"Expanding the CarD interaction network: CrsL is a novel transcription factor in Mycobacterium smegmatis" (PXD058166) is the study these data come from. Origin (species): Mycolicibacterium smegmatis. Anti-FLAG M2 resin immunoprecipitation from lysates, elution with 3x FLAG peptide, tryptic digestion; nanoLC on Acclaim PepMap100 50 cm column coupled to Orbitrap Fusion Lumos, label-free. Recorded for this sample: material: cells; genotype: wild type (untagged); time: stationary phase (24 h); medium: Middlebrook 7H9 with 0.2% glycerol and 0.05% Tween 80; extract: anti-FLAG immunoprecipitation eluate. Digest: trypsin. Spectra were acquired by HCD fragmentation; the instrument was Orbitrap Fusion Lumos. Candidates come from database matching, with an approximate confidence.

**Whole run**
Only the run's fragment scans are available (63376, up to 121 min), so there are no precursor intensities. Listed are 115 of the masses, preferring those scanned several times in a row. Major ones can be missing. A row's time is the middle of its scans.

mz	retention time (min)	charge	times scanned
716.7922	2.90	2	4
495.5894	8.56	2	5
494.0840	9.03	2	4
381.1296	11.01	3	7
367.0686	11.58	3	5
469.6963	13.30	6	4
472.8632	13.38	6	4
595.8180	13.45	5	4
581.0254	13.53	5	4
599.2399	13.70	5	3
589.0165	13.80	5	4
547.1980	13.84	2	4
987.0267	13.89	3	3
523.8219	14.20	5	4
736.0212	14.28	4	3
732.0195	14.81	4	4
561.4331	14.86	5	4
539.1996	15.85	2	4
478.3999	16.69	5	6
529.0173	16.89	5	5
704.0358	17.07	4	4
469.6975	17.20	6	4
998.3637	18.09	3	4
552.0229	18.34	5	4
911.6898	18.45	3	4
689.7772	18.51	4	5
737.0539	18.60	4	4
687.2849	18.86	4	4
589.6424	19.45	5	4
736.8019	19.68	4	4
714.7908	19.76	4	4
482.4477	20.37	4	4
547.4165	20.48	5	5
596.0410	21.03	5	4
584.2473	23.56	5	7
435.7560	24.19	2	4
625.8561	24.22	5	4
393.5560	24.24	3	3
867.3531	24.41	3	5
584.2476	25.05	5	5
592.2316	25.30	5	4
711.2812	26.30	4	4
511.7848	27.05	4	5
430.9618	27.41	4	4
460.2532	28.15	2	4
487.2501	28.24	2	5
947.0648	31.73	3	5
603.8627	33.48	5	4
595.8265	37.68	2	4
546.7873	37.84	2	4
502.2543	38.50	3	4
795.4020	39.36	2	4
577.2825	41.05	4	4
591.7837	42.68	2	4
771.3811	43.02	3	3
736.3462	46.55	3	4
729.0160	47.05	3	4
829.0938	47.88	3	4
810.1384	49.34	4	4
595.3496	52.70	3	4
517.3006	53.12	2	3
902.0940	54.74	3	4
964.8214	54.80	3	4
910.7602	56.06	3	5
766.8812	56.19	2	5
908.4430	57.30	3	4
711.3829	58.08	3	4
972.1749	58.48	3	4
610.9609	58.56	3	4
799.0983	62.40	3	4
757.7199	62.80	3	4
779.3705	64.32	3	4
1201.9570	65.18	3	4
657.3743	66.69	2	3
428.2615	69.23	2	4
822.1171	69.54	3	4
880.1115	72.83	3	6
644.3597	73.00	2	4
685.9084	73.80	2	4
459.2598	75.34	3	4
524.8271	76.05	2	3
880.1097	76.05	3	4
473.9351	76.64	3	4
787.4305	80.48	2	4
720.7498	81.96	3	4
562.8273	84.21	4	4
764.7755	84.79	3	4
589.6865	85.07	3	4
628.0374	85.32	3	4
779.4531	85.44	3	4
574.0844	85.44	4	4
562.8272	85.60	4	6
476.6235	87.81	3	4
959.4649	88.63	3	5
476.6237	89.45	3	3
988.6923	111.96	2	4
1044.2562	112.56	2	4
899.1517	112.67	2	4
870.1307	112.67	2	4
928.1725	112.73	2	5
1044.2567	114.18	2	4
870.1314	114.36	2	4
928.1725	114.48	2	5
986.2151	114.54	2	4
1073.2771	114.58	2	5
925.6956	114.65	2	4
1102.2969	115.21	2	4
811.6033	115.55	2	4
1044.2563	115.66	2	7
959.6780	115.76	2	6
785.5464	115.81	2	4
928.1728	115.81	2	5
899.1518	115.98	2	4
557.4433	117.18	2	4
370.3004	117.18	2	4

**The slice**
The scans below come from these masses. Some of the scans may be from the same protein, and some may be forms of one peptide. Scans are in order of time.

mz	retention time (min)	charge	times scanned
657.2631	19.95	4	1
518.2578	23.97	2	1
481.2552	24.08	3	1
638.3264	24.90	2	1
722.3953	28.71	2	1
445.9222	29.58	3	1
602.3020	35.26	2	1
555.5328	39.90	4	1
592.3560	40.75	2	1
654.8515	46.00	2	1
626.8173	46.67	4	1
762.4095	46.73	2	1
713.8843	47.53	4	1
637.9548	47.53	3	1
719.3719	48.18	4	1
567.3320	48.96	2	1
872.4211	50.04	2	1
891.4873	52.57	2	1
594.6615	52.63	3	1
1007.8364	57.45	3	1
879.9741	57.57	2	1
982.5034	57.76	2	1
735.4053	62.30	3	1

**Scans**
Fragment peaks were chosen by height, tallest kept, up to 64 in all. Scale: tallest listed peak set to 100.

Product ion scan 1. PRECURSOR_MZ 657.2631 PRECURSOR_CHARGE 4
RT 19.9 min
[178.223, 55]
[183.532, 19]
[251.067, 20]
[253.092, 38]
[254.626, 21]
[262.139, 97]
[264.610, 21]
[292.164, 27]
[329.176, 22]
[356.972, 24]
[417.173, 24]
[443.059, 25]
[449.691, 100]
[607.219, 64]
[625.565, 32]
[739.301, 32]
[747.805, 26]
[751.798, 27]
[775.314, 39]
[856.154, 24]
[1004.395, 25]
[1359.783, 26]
Putative peptide: no confident match

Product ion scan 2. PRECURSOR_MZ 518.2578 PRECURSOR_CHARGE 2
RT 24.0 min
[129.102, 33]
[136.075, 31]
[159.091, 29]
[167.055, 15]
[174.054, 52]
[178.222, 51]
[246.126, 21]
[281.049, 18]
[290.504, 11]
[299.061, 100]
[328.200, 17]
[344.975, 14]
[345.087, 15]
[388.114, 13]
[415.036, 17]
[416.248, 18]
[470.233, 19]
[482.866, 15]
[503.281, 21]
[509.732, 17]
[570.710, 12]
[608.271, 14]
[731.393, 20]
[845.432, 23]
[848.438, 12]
Putative peptide: no confident match

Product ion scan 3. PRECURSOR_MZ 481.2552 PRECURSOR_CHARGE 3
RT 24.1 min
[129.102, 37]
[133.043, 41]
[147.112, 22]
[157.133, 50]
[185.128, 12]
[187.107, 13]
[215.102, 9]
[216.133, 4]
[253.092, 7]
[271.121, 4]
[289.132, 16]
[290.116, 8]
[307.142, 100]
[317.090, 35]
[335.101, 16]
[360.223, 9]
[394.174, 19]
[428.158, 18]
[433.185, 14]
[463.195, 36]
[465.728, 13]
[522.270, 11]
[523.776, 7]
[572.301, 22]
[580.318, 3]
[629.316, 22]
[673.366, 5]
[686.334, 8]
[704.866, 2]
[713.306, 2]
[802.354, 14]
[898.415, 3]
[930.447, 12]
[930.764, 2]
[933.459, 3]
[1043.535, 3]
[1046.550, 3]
Putative peptide: ALDVIKDDPDAAAK, probability 99%
Annotation: 129.102 -> y1-H2O; 147.112 -> y1; 157.133 -> a2; 185.128 -> b2; 360.223 -> y4; 465.728 -> y9²⁺; 522.270 -> y10²⁺; 572.301 -> y6; 629.316 -> y12²⁺; 802.354 -> y8; 930.447 -> y9; 1043.535 -> y10

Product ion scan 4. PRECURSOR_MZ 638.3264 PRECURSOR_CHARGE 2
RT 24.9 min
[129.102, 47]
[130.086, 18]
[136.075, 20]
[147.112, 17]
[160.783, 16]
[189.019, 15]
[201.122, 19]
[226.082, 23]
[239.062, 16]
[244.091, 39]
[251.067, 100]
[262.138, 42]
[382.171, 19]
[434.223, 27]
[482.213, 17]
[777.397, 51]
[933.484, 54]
Putative peptide: ENVGVTEISAEK, probability 90%
Annotation: 129.102 -> y1-H2O; 130.086 -> y1-NH3; 147.112 -> y1; 201.122 -> internal VT; 226.082 -> b2-H2O; 244.091 -> b2; 382.171 -> b4-H2O; 434.223 -> y4; 777.397 -> y7; 933.484 -> y9

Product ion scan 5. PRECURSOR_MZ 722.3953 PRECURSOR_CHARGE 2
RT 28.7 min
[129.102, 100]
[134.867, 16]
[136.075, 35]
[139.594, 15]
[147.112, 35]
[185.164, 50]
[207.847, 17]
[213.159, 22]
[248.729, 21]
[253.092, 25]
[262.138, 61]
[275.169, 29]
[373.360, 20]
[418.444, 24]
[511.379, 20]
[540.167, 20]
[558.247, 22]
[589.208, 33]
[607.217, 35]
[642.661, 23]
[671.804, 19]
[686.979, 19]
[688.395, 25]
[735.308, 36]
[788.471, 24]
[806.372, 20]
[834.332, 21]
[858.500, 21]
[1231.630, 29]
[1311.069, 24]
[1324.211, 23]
Putative peptide: VISGDNAVSVGAVAGK, probability 85%
Annotation: 129.102 -> y1-H2O; 147.112 -> y1; 185.164 -> a2; 213.159 -> b2; 275.169 -> y3; 688.395 -> y8; 858.500 -> y10; 1231.630 -> y14

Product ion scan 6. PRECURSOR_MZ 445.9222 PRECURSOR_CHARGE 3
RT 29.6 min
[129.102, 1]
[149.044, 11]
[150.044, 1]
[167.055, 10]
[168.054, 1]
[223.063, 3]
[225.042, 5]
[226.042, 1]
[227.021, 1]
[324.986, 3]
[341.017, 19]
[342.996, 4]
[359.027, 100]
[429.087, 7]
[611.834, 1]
Putative peptide: LAEEASKFTLVK, probability 60%
Annotation: 129.102 -> y1-H2O; 611.834 -> y11²⁺

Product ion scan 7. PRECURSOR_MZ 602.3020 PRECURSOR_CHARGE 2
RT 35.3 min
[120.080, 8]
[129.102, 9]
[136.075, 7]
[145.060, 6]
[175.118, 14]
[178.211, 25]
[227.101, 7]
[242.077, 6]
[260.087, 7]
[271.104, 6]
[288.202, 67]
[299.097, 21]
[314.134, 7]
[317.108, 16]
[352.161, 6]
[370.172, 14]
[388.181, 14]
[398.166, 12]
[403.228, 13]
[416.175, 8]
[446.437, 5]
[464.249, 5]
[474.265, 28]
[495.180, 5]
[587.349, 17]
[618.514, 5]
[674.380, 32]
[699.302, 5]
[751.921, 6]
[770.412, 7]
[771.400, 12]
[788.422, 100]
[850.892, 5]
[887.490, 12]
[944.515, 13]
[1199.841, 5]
Putative peptide: DGSGVNSIADLR, probability 99%
Annotation: 145.060 -> a2; 175.118 -> y1; 242.077 -> b3-H2O; 260.087 -> b3; 288.202 -> y2; 299.097 -> b4-H2O; 317.108 -> b4; 388.181 -> a5; 398.166 -> b5-H2O; 403.228 -> y3; 416.175 -> b5; 464.249 -> y9-NH3²⁺; 474.265 -> y4; 587.349 -> y5; 674.380 -> y6; 770.412 -> y7-H2O; 771.400 -> y7-NH3; 788.422 -> y7; 887.490 -> y8; 944.515 -> y9

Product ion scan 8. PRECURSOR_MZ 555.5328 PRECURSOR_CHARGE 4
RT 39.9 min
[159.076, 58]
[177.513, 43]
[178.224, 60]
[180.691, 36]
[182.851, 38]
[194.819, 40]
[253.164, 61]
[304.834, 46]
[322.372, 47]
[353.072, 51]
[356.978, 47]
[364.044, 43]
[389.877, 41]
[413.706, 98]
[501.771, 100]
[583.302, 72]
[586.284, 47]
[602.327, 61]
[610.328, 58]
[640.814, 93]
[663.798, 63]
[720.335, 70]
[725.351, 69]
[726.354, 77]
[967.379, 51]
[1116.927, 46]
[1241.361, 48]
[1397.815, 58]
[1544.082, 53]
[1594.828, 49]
Putative peptide: IRPDAGDTLDYFASQHVSVK, probability 90%
Annotation: 253.164 -> b2-NH3; 413.706 -> b8²⁺; 501.771 -> y9²⁺; 583.302 -> y10²⁺; 610.328 -> b6; 640.814 -> y11²⁺; 725.351 -> b7

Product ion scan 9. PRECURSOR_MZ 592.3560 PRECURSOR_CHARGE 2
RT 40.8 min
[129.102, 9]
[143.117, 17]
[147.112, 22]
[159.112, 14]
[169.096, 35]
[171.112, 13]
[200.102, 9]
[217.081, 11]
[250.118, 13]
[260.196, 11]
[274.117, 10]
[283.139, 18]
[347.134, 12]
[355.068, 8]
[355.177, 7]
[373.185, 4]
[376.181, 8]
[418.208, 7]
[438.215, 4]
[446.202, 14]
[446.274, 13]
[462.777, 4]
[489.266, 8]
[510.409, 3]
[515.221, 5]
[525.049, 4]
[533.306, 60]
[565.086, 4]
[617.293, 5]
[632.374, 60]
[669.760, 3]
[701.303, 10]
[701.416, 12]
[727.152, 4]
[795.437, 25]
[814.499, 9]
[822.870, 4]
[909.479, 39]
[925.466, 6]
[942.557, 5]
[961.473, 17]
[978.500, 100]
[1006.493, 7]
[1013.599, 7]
Putative peptide: AVAQIVLLDNK, probability 99%
Annotation: 129.102 -> y1-H2O; 143.117 -> a2; 147.112 -> y1; 171.112 -> b2; 376.181 -> y3; 462.777 -> y8-H2O²⁺; 489.266 -> y4; 701.416 -> y6; 814.499 -> y7; 942.557 -> y8; 1013.599 -> y9

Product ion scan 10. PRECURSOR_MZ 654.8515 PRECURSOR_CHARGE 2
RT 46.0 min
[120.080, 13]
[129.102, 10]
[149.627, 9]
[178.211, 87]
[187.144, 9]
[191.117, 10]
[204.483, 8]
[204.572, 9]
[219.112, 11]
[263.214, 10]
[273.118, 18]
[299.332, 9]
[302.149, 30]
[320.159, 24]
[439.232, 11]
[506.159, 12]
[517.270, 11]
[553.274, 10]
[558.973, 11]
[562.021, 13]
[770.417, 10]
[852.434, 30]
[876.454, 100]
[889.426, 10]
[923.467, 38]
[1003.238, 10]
Putative peptide: FATLPYVVGEGR, probability 85%
Annotation: 120.080 -> immonium F; 191.117 -> a2; 219.112 -> b2; 302.149 -> b3-H2O; 320.159 -> b3; 517.270 -> y5; 876.454 -> y8

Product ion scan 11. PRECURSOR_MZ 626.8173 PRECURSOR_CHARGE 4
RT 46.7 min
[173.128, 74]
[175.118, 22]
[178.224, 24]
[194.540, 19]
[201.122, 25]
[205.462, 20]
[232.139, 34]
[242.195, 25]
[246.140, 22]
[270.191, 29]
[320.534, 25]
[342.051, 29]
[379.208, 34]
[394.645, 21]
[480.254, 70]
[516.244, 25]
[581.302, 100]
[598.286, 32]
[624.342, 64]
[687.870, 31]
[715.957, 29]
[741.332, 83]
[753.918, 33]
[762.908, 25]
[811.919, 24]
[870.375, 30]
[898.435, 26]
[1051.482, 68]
Putative peptide: RLPEQPEKLAETLEEC[Carbamidomethyl]TTFGR, probability 90%
Annotation: 175.118 -> y1; 232.139 -> y2; 242.195 -> a2; 270.191 -> b2; 379.208 -> y3; 480.254 -> y4; 581.302 -> y5; 624.342 -> b5; 687.870 -> b12-H2O²⁺; 741.332 -> y6; 870.375 -> y7

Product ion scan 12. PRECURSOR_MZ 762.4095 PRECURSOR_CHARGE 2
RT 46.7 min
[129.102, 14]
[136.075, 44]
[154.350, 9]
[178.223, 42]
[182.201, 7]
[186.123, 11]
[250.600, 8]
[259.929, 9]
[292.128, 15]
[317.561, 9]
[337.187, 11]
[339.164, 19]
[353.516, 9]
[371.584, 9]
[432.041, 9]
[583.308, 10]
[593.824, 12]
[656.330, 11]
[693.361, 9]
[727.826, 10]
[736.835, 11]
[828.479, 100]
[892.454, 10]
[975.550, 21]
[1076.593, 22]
Putative peptide: VGYQTFPSGDLIVK, probability 60%
Annotation: 129.102 -> a2; 136.075 -> immonium Y; 292.128 -> internal YQ; 583.308 -> internal PSGDLI; 593.824 -> y11-H2O²⁺; 828.479 -> y8; 975.550 -> y9; 1076.593 -> y10

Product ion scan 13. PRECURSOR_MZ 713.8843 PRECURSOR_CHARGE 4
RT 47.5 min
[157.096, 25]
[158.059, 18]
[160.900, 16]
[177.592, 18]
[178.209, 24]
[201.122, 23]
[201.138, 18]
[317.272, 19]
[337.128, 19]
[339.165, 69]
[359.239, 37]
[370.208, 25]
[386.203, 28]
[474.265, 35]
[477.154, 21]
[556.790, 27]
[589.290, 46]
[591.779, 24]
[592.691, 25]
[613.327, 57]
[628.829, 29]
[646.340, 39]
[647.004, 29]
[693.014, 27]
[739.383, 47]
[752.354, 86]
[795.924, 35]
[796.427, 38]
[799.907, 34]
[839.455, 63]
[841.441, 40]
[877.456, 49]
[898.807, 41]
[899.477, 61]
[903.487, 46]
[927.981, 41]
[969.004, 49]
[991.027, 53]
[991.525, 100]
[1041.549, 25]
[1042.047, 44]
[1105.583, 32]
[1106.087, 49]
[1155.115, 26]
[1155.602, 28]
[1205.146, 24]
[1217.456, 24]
Putative peptide: GVGTQVVQTPVHRPVELTSLYDDLAR selected as M+2, probability 90%
Annotation: 157.096 -> b2; 359.239 -> y3; 386.203 -> internal VGTQ; 474.265 -> y4; 589.290 -> y5; 752.354 -> y6; 898.807 -> y24³⁺; 991.027 -> y17²⁺; 991.525 -> y17²⁺ iso1; 1041.549 -> y18²⁺; 1042.047 -> y18²⁺ iso1; 1105.583 -> y19²⁺; 1106.087 -> y19²⁺ iso1; 1155.115 -> y20²⁺

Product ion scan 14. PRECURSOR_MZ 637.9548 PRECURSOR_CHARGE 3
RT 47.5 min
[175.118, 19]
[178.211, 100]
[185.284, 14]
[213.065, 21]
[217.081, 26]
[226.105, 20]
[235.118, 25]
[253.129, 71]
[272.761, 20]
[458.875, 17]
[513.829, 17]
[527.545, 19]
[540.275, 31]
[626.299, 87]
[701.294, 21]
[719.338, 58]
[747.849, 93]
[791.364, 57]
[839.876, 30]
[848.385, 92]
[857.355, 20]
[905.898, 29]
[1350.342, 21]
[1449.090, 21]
Putative peptide: TDNSGWGDEFERLTER, probability 99%
Annotation: 175.118 -> y1; 217.081 -> b2; 540.275 -> y8²⁺; 626.299 -> y10²⁺; 719.338 -> y11²⁺; 747.849 -> y12²⁺; 791.364 -> y13²⁺; 839.876 -> y14-NH3²⁺; 848.385 -> y14²⁺; 905.898 -> y15²⁺

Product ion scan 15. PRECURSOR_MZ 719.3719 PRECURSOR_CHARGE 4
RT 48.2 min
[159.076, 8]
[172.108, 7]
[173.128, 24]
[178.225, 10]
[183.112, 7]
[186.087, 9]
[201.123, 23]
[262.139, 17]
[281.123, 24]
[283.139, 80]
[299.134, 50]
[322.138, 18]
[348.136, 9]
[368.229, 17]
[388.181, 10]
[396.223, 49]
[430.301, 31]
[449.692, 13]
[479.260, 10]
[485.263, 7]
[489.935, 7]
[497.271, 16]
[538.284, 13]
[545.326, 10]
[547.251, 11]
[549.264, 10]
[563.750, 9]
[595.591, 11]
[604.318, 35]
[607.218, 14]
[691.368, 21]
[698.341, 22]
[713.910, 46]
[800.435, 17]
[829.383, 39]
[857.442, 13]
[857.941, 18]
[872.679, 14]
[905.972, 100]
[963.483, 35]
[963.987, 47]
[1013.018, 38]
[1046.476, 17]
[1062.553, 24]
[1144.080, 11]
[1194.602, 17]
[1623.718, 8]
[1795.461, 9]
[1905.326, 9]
Putative peptide: VTTGQTYVVDPDGDHRFTVAAVDLGIK, probability 90%
Annotation: 173.128 -> a2; 183.112 -> b2-H2O; 201.123 -> b2; 388.181 -> internal TTGQ; 430.301 -> y4; 545.326 -> y5; 604.318 -> y17³⁺; 713.910 -> y13²⁺; 857.442 -> y16²⁺; 857.941 -> y16²⁺ iso1; 905.972 -> y17²⁺; 963.483 -> y18²⁺; 963.987 -> y18²⁺ iso1; 1013.018 -> y19²⁺; 1062.553 -> y20²⁺; 1144.080 -> y21²⁺; 1194.602 -> y22²⁺

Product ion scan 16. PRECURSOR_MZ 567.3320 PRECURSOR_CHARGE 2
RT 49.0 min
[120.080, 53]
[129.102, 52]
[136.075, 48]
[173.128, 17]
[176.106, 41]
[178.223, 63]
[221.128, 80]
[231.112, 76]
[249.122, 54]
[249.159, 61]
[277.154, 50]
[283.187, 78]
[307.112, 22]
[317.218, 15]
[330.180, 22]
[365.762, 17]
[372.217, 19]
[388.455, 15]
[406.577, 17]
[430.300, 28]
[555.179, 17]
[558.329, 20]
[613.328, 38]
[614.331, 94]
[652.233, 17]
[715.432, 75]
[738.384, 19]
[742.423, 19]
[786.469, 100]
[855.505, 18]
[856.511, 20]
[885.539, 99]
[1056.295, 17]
Putative peptide: FTVAAVDLGIK, probability 99%
Annotation: 120.080 -> immonium F; 129.102 -> y1-H2O; 221.128 -> a2; 231.112 -> b2-H2O; 249.122 -> b2; 317.218 -> y3; 330.180 -> b3-H2O; 430.300 -> y4; 558.329 -> p-H2O²⁺; 715.432 -> y7; 786.469 -> y8; 885.539 -> y9

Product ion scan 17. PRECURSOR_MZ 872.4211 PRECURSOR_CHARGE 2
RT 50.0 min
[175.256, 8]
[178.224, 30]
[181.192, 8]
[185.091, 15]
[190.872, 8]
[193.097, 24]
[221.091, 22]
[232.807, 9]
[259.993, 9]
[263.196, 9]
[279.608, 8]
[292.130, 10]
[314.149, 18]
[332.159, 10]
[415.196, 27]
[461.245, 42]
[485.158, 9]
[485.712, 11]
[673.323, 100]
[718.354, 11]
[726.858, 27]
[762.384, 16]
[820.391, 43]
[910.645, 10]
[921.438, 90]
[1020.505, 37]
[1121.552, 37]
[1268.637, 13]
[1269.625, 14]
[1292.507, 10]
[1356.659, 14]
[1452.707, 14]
Putative peptide: GYAPSFTVTFPDGQTR, probability 99%
Annotation: 185.091 -> internal PS; 193.097 -> a2; 221.091 -> b2; 292.130 -> b3; 332.159 -> internal YAP; 461.245 -> y4; 673.323 -> y6; 726.858 -> y13²⁺; 820.391 -> y7; 921.438 -> y8; 1020.505 -> y9; 1121.552 -> y10; 1452.707 -> y13

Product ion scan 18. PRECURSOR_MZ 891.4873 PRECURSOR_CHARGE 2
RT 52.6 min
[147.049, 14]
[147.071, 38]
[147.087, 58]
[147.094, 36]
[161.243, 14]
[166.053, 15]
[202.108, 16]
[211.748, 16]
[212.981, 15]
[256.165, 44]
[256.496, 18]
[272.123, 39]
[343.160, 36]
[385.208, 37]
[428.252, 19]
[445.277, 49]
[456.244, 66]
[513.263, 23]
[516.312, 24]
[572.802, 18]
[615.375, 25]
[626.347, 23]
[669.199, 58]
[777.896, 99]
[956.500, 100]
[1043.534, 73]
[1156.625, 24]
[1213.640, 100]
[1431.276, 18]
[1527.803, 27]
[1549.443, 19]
Putative peptide: AIAAEIGLSPEDVAGQLK, probability 98%
Annotation: 256.165 -> b3; 272.123 -> internal AAE; 343.160 -> internal DVAG; 385.208 -> internal IAAE; 428.252 -> y4-NH3; 445.277 -> y4; 456.244 -> b5; 513.263 -> y10-H2O²⁺; 516.312 -> y5; 615.375 -> y6; 626.347 -> b7; 956.500 -> y9; 1043.534 -> y10; 1156.625 -> y11; 1213.640 -> y12

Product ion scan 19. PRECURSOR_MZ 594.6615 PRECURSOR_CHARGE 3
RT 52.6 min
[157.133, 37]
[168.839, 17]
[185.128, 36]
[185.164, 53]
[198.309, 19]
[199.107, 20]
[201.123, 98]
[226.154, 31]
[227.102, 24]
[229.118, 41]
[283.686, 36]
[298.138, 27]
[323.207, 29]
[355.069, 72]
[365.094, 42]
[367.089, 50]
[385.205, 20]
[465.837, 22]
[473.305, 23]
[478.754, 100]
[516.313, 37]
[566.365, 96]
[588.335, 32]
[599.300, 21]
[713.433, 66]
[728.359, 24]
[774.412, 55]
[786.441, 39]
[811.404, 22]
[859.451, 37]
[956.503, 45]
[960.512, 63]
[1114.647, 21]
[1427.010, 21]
Putative peptide: AIAAEIGLSPEDVAGQLK, probability 60%
Annotation: 157.133 -> a2; 185.128 -> b2; 385.205 -> internal IAAE; 478.754 -> y9²⁺; 516.313 -> y5; 859.451 -> y8; 956.503 -> y9

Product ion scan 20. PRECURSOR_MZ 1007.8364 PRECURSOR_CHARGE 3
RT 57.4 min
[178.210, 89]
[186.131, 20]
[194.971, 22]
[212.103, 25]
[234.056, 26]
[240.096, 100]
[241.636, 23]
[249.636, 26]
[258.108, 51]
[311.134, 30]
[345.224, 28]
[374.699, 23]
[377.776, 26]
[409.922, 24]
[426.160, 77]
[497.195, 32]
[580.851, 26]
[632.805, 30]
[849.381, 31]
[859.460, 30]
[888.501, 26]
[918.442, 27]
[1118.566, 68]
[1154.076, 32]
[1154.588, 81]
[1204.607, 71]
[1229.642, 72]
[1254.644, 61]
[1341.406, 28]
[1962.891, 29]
Putative peptide: EQADAVTAGGQVAESAGHIGELAGQITDAVR, probability 60%
Annotation: 240.096 -> b2-H2O; 258.108 -> b2; 311.134 -> b3-H2O; 345.224 -> y3; 426.160 -> b4-H2O; 497.195 -> b5-H2O; 859.460 -> y8; 1118.566 -> y23²⁺; 1154.076 -> y24²⁺; 1154.588 -> y24²⁺ iso1; 1204.607 -> y25²⁺; 1229.642 -> y12

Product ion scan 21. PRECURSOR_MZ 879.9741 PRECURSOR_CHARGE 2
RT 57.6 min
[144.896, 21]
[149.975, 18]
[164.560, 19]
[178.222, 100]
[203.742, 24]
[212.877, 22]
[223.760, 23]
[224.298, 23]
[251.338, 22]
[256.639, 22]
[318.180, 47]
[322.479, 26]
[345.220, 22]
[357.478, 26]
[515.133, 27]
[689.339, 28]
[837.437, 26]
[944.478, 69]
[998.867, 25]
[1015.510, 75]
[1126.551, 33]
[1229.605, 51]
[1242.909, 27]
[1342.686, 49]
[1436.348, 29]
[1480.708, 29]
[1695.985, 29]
Putative peptide: VAFVLDVAGDNEALVAR, probability 90%
Annotation: 318.180 -> b3; 345.220 -> y3; 944.478 -> y9; 1015.510 -> y10; 1229.605 -> y12; 1342.686 -> y13

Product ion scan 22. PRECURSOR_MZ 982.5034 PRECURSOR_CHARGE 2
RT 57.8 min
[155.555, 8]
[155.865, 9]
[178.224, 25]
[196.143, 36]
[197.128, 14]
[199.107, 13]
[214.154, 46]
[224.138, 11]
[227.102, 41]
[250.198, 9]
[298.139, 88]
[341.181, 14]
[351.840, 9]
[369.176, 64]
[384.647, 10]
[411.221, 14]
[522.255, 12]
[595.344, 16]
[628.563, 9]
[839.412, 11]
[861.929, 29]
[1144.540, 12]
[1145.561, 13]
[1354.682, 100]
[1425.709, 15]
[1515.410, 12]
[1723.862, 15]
Putative peptide: QIPEAAPLGTFEDAIYTK, probability 90%
Annotation: 199.107 -> internal PE-CO; 214.154 -> a2; 224.138 -> b2-H2O; 227.102 -> internal PE; 298.139 -> internal PEA; 369.176 -> internal PEAA; 411.221 -> y3; 522.255 -> b5-NH3; 595.344 -> y5; 839.412 -> y7; 861.929 -> y16²⁺; 1144.540 -> y10; 1354.682 -> y12; 1425.709 -> y13

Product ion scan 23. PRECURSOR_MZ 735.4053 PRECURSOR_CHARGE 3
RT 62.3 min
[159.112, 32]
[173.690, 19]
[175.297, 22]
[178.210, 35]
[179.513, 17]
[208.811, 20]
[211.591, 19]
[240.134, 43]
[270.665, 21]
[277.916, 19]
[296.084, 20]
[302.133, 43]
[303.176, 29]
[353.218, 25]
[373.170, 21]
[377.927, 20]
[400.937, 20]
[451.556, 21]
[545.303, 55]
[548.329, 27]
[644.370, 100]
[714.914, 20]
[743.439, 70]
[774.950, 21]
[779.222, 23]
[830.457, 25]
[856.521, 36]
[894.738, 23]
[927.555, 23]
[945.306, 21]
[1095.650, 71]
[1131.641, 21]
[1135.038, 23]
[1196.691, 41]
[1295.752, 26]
Putative peptide: SVDAPDAPGVVTPAALVVLEQR, probability 99%
Annotation: 159.112 -> a2; 240.134 -> internal PAA; 302.133 -> b3; 303.176 -> y2; 353.218 -> internal PGVV; 373.170 -> b4; 545.303 -> y4; 548.329 -> y10²⁺; 644.370 -> y5; 743.439 -> y6; 774.950 -> y15²⁺; 856.521 -> y7; 927.555 -> y8; 1095.650 -> y10; 1196.691 -> y11; 1295.752 -> y12

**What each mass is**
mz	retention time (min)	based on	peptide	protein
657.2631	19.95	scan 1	unassigned	-
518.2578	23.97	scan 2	unassigned	-
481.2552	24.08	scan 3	ALDVIKDDPDAAAK	Extracellular solute-binding protein, family protein 3 (A0QNP2)
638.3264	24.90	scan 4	ENVGVTEISAEK	Conserved membrane protein (A0QR37)
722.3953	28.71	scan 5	VISGDNAVSVGAVAGK	ctpE
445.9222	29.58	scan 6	LAEEASKFTLVK (uncertain)	ctpE, if the peptide is right
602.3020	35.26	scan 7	DGSGVNSIADLR	Extracellular solute-binding protein, family protein 3 (A0QNP2)
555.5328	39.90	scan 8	IRPDAGDTLDYFASQHVSVK	ctpE
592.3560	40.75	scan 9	AVAQIVLLDNK	ctpE
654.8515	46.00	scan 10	FATLPYVVGEGR	ctpE
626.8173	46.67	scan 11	RLPEQPEKLAETLEEC[Carbamidomethyl]TTFGR	ctpE
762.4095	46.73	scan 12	VGYQTFPSGDLIVK (uncertain)	Extracellular solute-binding protein, family protein 3 (A0QNP2), if the peptide is right
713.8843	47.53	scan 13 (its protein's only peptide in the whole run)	GVGTQVVQTPVHRPVELTSLYDDLAR selected as M+2	GntR-family transcriptional regulator (I7FHZ3) (rests on one peptide)
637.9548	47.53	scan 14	TDNSGWGDEFERLTER	Conserved membrane protein (A0QR37)
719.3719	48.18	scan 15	VTTGQTYVVDPDGDHRFTVAAVDLGIK	carA
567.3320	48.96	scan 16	FTVAAVDLGIK	carA
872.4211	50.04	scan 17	GYAPSFTVTFPDGQTR	Conserved membrane protein (A0QR37)
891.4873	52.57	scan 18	AIAAEIGLSPEDVAGQLK	Extracellular solute-binding protein, family protein 3 (A0QNP2)
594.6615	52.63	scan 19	AIAAEIGLSPEDVAGQLK (uncertain)	Extracellular solute-binding protein, family protein 3 (A0QNP2), if the peptide is right
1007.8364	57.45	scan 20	EQADAVTAGGQVAESAGHIGELAGQITDAVR (uncertain)	Uncharacterized protein (A0R5K9), if the peptide is right
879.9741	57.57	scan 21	VAFVLDVAGDNEALVAR	Extracellular solute-binding protein, family protein 3 (A0QNP2)
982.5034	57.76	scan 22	QIPEAAPLGTFEDAIYTK	Extracellular solute-binding protein, family protein 3 (A0QNP2)
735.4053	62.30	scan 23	SVDAPDAPGVVTPAALVVLEQR	ctpE

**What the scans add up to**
- Scans 3, 7, 18, 21 and 22: 5 peptides of Extracellular solute-binding protein, family protein 3 (MSMEG_0114, A0QNP2). These scans cover residues 107-135, 245-276 and 317-334 of its 342 residues. Scans 12 and 19 may belong here too.
- Scans 4, 14 and 17: 3 peptides of Conserved membrane protein (MSMEG_0973, A0QR37). These scans cover residues 172-183, 313-328 and 517-532 of its 549 residues.
- Scans 5, 8, 9, 10, 11 and 23: 6 peptides of Calcium-transporting ATPase CtpE (ctpE, A0R3Y2). These scans cover residues 416-473, 485-505 and 556-578 of its 791 residues. Scan 6 may belong here too.
- Scans 15 and 16: 2 peptides of Carbamoyl phosphate synthase small chain (carA, I7G8A7). These scans cover residues 172-198 of its 382 residues.